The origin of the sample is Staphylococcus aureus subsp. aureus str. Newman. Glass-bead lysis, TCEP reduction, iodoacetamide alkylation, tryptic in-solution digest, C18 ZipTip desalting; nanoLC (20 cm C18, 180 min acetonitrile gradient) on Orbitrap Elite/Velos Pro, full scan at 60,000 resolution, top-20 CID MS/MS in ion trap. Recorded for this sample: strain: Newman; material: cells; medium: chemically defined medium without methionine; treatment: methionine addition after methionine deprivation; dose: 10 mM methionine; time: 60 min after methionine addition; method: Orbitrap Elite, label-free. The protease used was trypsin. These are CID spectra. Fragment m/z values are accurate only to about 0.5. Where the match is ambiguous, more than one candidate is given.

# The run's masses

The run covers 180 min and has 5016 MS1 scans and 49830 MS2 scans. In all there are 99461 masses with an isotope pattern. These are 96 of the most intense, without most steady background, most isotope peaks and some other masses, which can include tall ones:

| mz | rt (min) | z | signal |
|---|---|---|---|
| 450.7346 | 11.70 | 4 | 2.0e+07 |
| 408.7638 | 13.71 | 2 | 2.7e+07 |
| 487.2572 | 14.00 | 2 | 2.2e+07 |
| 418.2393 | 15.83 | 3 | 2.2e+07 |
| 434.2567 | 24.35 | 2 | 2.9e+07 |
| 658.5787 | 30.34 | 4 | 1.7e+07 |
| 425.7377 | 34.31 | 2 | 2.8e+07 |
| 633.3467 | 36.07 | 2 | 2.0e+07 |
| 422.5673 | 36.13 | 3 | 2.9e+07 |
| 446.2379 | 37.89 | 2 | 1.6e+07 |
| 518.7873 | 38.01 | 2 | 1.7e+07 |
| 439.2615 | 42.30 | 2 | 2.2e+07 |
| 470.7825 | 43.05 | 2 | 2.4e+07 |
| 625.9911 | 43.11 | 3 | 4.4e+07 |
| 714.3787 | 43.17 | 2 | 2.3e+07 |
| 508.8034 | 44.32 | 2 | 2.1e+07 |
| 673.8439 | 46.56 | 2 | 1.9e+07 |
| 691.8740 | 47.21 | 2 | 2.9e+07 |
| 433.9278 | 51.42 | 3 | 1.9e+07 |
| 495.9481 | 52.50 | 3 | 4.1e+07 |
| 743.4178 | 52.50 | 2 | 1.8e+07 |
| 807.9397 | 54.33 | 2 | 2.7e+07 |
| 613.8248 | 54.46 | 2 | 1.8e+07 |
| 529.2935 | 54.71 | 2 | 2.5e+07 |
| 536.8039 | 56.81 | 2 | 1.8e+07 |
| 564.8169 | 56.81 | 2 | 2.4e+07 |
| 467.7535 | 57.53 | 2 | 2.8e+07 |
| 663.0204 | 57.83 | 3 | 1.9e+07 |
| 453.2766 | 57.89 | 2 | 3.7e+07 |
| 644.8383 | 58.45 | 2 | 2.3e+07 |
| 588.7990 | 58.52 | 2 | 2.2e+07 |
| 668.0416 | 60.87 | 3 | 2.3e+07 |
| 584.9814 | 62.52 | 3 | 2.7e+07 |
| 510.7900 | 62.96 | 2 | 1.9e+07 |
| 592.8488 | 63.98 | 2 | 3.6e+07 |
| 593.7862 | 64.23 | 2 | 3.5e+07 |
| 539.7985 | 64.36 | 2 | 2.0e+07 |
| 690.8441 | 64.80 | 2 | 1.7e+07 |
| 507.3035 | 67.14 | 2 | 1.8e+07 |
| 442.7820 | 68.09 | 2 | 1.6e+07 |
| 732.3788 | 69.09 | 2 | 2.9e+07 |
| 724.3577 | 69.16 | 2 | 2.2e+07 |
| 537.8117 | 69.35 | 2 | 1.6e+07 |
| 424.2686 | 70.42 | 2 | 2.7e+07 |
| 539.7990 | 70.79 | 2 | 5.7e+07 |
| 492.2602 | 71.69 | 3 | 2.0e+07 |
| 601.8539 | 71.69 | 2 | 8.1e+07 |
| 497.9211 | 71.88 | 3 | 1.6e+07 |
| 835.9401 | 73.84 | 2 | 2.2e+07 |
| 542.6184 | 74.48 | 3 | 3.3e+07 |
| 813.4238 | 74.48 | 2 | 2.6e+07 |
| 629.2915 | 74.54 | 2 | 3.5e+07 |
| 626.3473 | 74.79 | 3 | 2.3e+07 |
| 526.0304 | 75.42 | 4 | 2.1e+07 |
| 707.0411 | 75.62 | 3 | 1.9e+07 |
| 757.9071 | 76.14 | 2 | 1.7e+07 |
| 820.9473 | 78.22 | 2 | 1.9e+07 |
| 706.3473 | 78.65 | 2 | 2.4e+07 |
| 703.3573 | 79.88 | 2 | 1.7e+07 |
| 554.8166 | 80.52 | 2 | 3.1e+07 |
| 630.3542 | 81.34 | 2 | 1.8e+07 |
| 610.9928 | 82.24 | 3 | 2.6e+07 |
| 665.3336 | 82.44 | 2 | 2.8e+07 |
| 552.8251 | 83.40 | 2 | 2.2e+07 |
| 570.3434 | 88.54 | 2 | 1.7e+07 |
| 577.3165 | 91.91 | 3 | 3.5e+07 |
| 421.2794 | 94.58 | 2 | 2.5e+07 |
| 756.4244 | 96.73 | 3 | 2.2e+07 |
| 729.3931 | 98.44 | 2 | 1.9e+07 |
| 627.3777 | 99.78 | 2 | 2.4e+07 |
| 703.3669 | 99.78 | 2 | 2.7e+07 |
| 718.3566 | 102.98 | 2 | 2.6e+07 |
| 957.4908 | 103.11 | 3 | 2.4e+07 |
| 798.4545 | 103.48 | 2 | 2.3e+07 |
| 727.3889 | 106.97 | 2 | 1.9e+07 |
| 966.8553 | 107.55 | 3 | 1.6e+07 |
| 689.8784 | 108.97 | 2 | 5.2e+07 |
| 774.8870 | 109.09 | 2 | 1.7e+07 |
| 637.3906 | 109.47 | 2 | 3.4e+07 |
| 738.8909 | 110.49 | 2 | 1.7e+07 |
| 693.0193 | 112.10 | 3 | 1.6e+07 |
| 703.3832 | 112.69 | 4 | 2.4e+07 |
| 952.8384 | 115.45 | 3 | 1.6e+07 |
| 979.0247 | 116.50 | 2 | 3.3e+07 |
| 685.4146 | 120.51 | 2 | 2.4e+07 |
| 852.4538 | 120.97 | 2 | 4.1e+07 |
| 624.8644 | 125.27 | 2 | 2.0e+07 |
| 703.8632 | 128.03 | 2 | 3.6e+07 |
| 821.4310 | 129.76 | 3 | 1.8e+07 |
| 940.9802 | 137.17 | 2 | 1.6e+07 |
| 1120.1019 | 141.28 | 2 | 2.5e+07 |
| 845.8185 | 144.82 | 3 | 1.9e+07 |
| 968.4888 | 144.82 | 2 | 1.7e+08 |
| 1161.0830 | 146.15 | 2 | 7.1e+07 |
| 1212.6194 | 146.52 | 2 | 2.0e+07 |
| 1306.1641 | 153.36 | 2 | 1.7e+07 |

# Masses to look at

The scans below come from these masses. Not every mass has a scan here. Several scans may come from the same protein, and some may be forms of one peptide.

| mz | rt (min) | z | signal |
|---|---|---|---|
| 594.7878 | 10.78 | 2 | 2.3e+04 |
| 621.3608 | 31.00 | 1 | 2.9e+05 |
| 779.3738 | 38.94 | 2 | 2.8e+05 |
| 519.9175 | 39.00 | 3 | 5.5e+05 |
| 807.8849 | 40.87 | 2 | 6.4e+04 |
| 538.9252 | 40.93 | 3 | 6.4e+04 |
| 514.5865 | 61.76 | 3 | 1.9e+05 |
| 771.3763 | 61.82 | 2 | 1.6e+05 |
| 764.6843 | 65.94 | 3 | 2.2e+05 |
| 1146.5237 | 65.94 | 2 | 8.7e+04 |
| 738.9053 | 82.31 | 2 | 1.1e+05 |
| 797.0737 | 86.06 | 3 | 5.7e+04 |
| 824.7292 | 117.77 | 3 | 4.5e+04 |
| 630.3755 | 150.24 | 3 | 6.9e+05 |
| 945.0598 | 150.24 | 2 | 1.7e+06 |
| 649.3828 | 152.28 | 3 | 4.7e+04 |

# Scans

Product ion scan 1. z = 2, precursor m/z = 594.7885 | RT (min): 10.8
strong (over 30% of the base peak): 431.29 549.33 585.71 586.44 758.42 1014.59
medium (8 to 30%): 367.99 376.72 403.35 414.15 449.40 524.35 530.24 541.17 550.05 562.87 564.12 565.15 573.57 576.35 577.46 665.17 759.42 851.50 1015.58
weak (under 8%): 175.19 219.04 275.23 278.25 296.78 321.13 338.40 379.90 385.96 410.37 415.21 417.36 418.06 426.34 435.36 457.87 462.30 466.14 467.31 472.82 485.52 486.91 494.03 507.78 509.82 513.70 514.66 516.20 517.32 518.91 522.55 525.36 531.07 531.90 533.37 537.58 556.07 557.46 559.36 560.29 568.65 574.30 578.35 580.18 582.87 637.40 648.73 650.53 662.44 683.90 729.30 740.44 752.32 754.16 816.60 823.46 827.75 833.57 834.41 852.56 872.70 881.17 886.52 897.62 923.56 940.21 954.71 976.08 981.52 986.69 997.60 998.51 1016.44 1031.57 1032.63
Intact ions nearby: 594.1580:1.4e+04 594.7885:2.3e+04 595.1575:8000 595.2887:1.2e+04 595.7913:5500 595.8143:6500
First choice: (+57.02)-C(+57.02)GRPHSVYR (50%)
Fragment ions: 175.19: y1, 275.23: b2, 338.40: y2, 376.72: b6(2+), 403.35: a3, 414.15: b3-17, 431.29: b3, 524.35: y4, 525.36: y4+i, 585.71: prec-18(2+), 740.44: y6-18, 752.32: b6, 758.42: y6, 759.42: y6+i, 834.41: b7-17, 851.50: b7, 852.56: b7+i, 997.60: b8-17, 1014.59: b8, 1015.58: b8+i

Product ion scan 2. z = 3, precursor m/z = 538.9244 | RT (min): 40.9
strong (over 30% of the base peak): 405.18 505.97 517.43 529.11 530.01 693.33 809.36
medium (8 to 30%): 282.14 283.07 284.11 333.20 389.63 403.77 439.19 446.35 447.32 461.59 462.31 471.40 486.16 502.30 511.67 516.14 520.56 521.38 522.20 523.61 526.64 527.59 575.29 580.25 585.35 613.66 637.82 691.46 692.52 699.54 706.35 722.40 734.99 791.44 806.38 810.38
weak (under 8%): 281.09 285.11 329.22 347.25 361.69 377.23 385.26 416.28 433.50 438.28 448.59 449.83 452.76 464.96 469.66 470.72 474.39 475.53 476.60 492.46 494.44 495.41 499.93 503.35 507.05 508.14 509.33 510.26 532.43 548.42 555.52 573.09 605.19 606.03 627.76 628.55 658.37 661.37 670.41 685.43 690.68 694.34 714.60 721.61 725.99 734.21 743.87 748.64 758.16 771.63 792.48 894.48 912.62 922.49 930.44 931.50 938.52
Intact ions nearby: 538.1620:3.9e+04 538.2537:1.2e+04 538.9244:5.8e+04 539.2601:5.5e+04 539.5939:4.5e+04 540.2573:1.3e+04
First choice: GAH(+57.02)PC(+57.02)IISM(+15.99)EGLEK (50%); alternatively (+57.02)-GAHPC(+57.02)IISM(+15.99)EGLEK (15%)
These differ only in where the modification sits.
Fragment ions for the first candidate: 403.77: b7(2+), 405.18: y7(2+), 446.35: y4, 447.32: b8(2+), 575.29: y5, 580.25: b5, 585.35: b10(2+), 693.33: b6, 694.34: b6+i, 722.40: y6, 734.99: b13(2+) or y12-18(2+), 743.87: y12(2+), 806.38: b7, 809.36: y7, 810.38: y7+i, 922.49: y8

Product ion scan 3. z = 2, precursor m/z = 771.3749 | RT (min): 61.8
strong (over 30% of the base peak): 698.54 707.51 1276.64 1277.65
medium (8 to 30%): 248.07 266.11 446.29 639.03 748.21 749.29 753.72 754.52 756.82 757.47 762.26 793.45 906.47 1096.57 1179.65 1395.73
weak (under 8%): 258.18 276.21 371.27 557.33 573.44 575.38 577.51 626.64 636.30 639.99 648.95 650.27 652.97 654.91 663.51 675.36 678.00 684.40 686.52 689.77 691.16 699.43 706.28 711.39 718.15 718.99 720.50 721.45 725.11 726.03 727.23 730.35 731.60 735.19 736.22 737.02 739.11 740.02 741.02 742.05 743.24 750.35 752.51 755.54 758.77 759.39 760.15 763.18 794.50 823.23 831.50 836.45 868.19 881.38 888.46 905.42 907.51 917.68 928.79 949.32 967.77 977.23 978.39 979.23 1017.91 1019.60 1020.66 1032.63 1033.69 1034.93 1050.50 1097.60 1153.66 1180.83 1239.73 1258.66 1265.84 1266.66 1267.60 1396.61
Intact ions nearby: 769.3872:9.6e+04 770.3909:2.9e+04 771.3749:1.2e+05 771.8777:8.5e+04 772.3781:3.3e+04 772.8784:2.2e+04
First choice: GAHPC(+57.02)IISMEGLEK (99%)
Fragment ions: 248.07: b3-18, 258.18: y2-18, 266.11: b3, 276.21: y2, 371.27: y3-18, 446.29: y4, 557.33: y5-18, 575.38: y5, 636.30: b6, 639.03: y11(2+), 698.54: b13(2+) or y12-18(2+), 707.51: y12(2+), 721.45: a7, 749.29: b7, 750.35: b7+i, 762.26: prec-18(2+), 793.45: y7, 794.50: y7+i, 836.45: b8, 888.46: y8-18, 906.47: y8, 907.51: y8+i, 1019.60: y9, 1020.66: y9+i, 1096.57: b10, 1097.60: b10+i, 1153.66: b11, 1179.65: y10, 1180.83: y10+i, 1258.66: y11-18, 1266.66: b12, 1267.60: b12+i, 1276.64: y11, 1277.65: y11+i, 1395.73: b13, 1396.61: b13+i

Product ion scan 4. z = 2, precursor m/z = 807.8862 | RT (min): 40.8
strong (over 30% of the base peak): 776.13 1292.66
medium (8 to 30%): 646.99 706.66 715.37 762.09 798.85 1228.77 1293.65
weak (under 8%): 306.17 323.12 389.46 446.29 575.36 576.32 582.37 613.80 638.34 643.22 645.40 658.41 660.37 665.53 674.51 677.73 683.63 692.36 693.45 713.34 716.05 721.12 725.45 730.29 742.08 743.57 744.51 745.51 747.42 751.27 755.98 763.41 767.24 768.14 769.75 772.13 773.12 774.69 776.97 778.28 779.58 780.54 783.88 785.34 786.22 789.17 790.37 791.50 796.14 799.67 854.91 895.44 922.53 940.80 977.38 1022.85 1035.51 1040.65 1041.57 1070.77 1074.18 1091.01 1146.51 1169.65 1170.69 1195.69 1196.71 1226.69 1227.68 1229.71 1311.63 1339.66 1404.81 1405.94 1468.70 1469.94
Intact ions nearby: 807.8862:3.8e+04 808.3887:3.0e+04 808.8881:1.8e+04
Relative to scan 3, the neutral mass is about 73.02 Da heavier. The peaks in common include that scan's y4. Shifted by that mass: scan 3's b10 to 1169.65, b12 to 1339.66, b13 to 1468.70.
First choice: (+57.02)-GAHPC(+57.02)IISM(+15.99)EGLEK (60%); alternatively GAH(+57.02)PC(+57.02)IISM(+15.99)EGLEK (10%)
These differ only in where the modification sits.
Fragment ions for the first candidate: 323.12: b3, 446.29: y4, 613.80: b11(2+), 646.99: y11(2+), 693.45: b6, 706.66: y12-18(2+), 715.37: y12(2+), 798.85: prec-18(2+), 922.53: y8, 1035.51: y9, 1169.65: b10, 1170.69: b10+i, 1292.66: y11, 1293.65: y11+i, 1339.66: b12, 1468.70: b13

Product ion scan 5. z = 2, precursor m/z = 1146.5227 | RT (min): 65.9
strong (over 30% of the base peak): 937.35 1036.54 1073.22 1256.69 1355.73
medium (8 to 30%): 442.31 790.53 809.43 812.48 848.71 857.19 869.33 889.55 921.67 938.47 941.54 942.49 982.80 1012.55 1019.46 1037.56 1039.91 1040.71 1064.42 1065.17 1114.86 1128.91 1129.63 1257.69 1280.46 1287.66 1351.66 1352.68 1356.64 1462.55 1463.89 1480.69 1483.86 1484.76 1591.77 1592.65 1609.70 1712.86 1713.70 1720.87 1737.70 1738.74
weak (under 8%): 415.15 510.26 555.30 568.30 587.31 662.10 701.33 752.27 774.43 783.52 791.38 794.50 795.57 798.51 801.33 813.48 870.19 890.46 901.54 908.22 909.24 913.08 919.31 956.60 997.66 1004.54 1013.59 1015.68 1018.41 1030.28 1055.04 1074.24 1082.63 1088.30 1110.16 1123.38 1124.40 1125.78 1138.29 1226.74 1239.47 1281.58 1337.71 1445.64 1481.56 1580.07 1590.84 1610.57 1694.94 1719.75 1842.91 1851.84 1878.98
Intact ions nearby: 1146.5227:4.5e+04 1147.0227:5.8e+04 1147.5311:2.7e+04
First choice: VNDLIKEEAEDVKNDESTDE (99%)
Fragment ions: 442.31: b4, 555.30: b5, 794.50: b7-18, 809.43: y7, 812.48: b7, 857.19: b15(2+), 869.33: y15(2+), 921.67: b16(2+), 937.35: y8, 938.47: y8+i, 941.54: b8, 942.49: b8+i, 982.80: y17(2+), 1012.55: b9, 1013.59: b9+i, 1018.41: y9-18, 1019.46: y9-17, 1036.54: y9, 1037.56: y9+i, 1073.22: b19(2+), 1256.69: b11, 1257.69: b11+i, 1280.46: y11, 1281.58: y11+i, 1337.71: b12-18, 1351.66: y12, 1352.68: y12+i, 1355.73: b12, 1356.64: b12+i, 1462.55: y13-18, 1480.69: y13, 1481.56: y13+i, 1483.86: b13, 1484.76: b13+i, 1591.77: y14-18, 1609.70: y14, 1610.57: y14+i, 1694.94: b15-18, 1712.86: b15, 1713.70: b15+i, 1719.75: y15-18, 1737.70: y15, 1738.74: y15+i

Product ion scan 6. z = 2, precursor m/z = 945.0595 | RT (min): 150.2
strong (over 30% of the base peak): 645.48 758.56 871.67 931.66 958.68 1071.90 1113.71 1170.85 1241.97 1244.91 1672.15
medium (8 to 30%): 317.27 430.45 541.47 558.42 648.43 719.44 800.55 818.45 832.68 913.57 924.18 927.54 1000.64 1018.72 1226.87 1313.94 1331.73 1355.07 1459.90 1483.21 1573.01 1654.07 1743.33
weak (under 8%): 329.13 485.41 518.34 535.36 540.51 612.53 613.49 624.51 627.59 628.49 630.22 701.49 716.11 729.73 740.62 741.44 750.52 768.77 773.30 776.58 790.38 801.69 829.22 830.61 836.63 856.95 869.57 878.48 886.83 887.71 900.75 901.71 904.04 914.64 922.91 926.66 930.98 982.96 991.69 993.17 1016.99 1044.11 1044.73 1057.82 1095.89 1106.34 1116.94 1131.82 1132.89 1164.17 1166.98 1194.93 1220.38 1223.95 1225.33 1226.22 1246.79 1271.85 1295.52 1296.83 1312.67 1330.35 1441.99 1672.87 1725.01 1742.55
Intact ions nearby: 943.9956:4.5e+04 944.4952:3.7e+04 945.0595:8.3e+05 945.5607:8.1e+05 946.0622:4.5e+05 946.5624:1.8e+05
First choice: AYTAQIAVLSILSQIVAK (99%)
Fragment ions: 317.27: y3, 430.45: y4, 518.34: b5-17, 535.36: b5, 540.51: y5-18, 541.47: y5-17, 558.42: y5, 645.48: y6, 648.43: b6, 701.49: b7-18, 719.44: b7, 740.62: y7-18, 741.44: y7-18+i, 758.56: y7, 800.55: b8-18, 801.69: b8-18+i, 818.45: b8, 871.67: y8, 913.57: b9-18, 931.66: b9, 958.68: y9, 1000.64: b10-18, 1018.72: b10, 1071.90: y10, 1113.71: b11-18, 1131.82: b11, 1132.89: b11+i, 1170.85: y11, 1223.95: y12-18, 1226.87: b12-18, 1241.97: y12, 1244.91: b12, 1313.94: b13-18, 1331.73: b13, 1355.07: y13, 1441.99: b14-18, 1459.90: b14, 1483.21: y14, 1573.01: b15, 1654.07: b16-18, 1672.15: b16, 1725.01: b17-18

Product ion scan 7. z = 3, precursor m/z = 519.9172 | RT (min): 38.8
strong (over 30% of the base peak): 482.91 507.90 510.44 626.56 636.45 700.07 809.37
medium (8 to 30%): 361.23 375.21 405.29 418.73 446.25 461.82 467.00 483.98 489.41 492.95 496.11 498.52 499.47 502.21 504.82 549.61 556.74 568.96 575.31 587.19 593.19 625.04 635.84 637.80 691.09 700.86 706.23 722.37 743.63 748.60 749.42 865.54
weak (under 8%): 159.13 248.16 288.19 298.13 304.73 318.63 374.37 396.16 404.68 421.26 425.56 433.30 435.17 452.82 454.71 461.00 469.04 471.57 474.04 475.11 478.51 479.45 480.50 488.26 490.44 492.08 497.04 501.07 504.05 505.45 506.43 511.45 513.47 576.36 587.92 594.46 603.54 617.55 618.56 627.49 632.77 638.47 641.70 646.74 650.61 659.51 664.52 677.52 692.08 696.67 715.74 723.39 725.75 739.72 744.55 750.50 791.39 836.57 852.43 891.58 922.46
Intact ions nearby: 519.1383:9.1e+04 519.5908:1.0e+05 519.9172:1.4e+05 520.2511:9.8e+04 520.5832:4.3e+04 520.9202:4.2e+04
Against scan 3, this peptide measures about 15.99 Da heavier. The peaks in common include that scan's b6, b7, y4 and y5. Shifted by that mass: that scan's y7 to 809.37, y8 to 922.46.
First choice: GAHPC(+57.02)IISM(+15.99)EGLEK (99%)
Fragment ions: 248.16: b3-18, 375.21: b7(2+), 405.29: y7(2+), 418.73: b8(2+), 446.25: y4, 461.82: y8(2+), 556.74: b10(2+), 575.31: y5, 576.36: y5+i, 636.45: b6, 637.80: y11-18(2+), 706.23: b13(2+) or y12-18(2+), 722.37: y6, 723.39: y6+i, 749.42: b7, 750.50: b7+i, 809.37: y7, 922.46: y8

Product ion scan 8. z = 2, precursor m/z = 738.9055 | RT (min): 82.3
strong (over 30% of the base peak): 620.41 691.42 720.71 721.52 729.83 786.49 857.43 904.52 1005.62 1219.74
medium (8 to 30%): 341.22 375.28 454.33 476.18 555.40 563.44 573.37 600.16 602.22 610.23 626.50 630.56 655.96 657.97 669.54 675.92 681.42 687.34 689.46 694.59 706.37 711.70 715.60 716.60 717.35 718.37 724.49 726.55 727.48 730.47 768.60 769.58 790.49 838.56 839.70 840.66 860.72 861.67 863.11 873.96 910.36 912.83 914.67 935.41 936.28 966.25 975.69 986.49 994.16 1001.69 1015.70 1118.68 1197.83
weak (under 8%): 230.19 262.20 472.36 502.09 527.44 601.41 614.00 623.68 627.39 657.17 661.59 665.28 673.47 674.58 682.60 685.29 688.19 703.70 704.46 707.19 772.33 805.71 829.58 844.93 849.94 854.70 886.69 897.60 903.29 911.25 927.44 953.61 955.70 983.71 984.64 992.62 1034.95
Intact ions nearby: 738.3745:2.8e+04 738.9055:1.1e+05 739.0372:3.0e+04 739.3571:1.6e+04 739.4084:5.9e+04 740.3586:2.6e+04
First choice: (+57.02)-SLTITNVAGSTLSR (65%)
Fragment ions: 230.19: a2, 262.20: y2, 341.22: b3-18, 375.28: y3, 454.33: b4-18, 472.36: b4, 555.40: b5-18, 563.44: y5, 573.37: b5, 620.41: y6, 673.47: y7-18, 687.34: b6, 688.19: b6+i, 691.42: y7, 729.83: prec-18(2+), 786.49: b7, 790.49: y8, 829.58: a8, 857.43: b8, 897.60: b9-17, 904.52: y9, 914.67: b9, 983.71: b10-18, 1001.69: b10, 1005.62: y10, 1118.68: y11, 1219.74: y12

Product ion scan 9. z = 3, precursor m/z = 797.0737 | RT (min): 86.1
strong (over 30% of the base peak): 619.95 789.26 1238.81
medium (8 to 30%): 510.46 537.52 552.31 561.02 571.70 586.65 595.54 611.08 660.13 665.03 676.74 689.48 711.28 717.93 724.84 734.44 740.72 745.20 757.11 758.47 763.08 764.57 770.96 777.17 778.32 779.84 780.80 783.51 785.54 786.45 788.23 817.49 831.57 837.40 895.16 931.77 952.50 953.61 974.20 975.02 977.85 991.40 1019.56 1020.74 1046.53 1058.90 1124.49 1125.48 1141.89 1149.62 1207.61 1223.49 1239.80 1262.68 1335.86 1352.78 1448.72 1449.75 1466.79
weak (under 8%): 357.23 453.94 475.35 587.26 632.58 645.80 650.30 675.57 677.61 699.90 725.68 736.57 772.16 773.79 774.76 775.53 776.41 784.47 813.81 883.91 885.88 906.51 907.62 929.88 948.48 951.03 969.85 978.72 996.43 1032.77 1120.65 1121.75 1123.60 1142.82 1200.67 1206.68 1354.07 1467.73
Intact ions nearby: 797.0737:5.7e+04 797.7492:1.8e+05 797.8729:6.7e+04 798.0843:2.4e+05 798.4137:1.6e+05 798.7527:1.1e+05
First choice: not identified

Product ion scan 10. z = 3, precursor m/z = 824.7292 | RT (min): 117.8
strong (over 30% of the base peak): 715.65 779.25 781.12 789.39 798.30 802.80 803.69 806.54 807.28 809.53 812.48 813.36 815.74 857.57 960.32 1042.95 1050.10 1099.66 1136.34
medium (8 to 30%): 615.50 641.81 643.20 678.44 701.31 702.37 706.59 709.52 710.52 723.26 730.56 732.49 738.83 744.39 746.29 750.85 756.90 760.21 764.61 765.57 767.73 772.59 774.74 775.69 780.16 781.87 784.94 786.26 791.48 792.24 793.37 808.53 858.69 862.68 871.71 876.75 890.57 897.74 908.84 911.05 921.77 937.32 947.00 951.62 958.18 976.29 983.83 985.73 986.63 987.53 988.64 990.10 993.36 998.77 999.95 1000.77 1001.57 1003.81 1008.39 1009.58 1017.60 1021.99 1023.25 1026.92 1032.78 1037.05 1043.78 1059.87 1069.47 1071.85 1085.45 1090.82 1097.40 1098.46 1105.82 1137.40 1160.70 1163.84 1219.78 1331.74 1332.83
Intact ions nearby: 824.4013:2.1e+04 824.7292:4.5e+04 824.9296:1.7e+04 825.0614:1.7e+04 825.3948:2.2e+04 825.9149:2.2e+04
First choice: TKETQSFEEMM(+15.99)QELEQIVQK (30%); alternatively TKETQSFEEM(+15.99)MQELEQIVQK (30%)
These differ only in where the modification sits.
Fragment ions for the first candidate: 615.50: y5, 744.39: y6, 808.53: b13(2+), 857.57: y7, 858.69: y7+i, 1050.10: b17(2+), 1099.66: b18(2+)

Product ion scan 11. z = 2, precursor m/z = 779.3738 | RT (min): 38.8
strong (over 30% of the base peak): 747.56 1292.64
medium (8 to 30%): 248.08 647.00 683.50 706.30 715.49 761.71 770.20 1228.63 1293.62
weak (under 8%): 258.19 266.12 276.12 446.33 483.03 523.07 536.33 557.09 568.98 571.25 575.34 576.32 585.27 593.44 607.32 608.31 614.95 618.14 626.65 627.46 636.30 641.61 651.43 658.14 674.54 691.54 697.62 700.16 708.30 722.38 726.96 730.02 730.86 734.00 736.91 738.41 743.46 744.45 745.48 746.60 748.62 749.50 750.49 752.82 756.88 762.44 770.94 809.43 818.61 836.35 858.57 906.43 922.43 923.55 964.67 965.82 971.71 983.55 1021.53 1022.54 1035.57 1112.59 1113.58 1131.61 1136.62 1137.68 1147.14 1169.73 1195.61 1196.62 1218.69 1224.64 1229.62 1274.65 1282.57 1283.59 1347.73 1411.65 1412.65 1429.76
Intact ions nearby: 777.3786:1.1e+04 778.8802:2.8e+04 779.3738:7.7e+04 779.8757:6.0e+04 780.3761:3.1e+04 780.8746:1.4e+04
Same neutral mass as scan 7, in a different charge state and at about the same time. Shared peaks include that scan's b6, b7, y4, y6, y7 and y8.
First choice: GAHPC(+57.02)IISM(+15.99)EGLEK (99%)
Fragment ions: 248.08: b3-18, 266.12: b3, 446.33: y4, 636.30: b6, 647.00: y11(2+), 706.30: b13(2+) or y12-18(2+), 715.49: y12(2+), 722.38: y6, 749.50: b7, 750.49: b7+i, 770.20: prec-18(2+), 809.43: y7, 836.35: b8, 922.43: y8, 923.55: y8+i, 1035.57: y9, 1112.59: b10, 1113.58: b10+i, 1195.61: y10, 1196.62: y10+i, 1282.57: b12, 1283.59: b12+i, 1292.64: y11, 1293.62: y11+i, 1411.65: b13

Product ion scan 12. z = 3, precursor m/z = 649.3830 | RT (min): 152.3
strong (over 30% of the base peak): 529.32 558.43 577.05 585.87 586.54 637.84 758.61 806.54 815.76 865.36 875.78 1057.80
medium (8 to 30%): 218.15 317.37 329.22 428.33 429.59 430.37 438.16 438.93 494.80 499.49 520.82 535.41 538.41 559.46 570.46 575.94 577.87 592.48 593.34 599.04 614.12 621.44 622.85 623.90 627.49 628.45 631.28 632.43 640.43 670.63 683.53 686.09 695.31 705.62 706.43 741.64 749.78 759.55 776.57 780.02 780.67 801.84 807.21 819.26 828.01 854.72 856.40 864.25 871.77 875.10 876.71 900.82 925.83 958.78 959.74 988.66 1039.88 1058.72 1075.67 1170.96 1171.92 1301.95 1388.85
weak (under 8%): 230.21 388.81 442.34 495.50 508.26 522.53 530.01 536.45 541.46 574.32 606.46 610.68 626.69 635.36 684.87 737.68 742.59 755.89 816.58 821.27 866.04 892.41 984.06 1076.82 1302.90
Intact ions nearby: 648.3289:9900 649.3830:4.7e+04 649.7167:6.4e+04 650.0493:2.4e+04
First choice: (+57.02)-AYTAQIAVLSILSQIVAK (45%)
Fragment ions: 218.15: y2, 317.37: y3, 430.37: y4, 494.80: b9(2+), 529.32: b10-18(2+), 538.41: b10(2+), 541.46: y5-17, 558.43: y5, 559.46: y5+i, 574.32: b5-18, 577.05: y11-18(2+), 585.87: y11(2+) or b11-18(2+), 592.48: b5, 621.44: y12(2+), 627.49: y6-18, 628.45: y6-17, 686.09: b13-18(2+), 695.31: b13(2+), 705.62: b6, 706.43: b6+i, 741.64: y7-17, 742.59: y7-17+i, 758.61: y7, 759.55: y7+i, 776.57: b7, 806.54: b15-18(2+), 815.76: b15(2+), 854.72: y8-17, 856.40: b16-18(2+), 865.36: b16(2+), 871.77: y8, 875.78: b8, 876.71: b8+i, 900.82: b17(2+) or y17-18(2+), 958.78: y9, 959.74: y9+i, 988.66: b9, 1075.67: b10, 1076.82: b10+i, 1170.96: y11, 1301.95: b12, 1302.90: b12+i, 1388.85: b13

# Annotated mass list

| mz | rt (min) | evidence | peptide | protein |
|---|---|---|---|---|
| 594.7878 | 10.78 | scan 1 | (+57.02)-C(+57.02)GRPHSVYR (uncertain) | rpsZ, if the peptide is right |
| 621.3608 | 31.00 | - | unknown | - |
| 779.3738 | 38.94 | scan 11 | GAHPC(+57.02)IISM(+15.99)EGLEK | glmS |
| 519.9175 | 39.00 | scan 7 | GAHPC(+57.02)IISM(+15.99)EGLEK | glmS |
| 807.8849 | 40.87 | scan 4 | (+57.02)-GAHPC(+57.02)IISM(+15.99)EGLEK (uncertain) | glmS, if the peptide is right |
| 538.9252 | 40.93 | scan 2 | GAH(+57.02)PC(+57.02)IISM(+15.99)EGLEK (only a guess) | glmS, if the peptide is right |
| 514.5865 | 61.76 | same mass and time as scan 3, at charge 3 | GAHPC(+57.02)IISMEGLEK | glmS |
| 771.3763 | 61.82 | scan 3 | GAHPC(+57.02)IISMEGLEK | glmS |
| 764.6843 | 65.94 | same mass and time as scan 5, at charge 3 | VNDLIKEEAEDVKNDESTDE | xseB |
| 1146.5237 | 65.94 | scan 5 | VNDLIKEEAEDVKNDESTDE | xseB |
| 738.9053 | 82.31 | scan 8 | (+57.02)-SLTITNVAGSTLSR (uncertain) | glmS, if the peptide is right |
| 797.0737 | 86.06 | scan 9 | unknown | - |
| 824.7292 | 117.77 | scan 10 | TKETQSFEEMM(+15.99)QELEQIVQK (only a guess) | xseB, if the peptide is right |
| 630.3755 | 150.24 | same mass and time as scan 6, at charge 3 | AYTAQIAVLSILSQIVAK | glmS |
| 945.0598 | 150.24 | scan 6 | AYTAQIAVLSILSQIVAK | glmS |
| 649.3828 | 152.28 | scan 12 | (+57.02)-AYTAQIAVLSILSQIVAK (only a guess) | glmS, if the peptide is right |

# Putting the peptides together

- Scans 3, 6, 7 and 11: 2 peptides of Glutamine--fructose-6-phosphate aminotransferase [isomerizing] (glmS, P64227). These scans cover residues 402-419 and 537-550 of its 601 residues. Scans 2, 4, 8 and 12 may belong here too.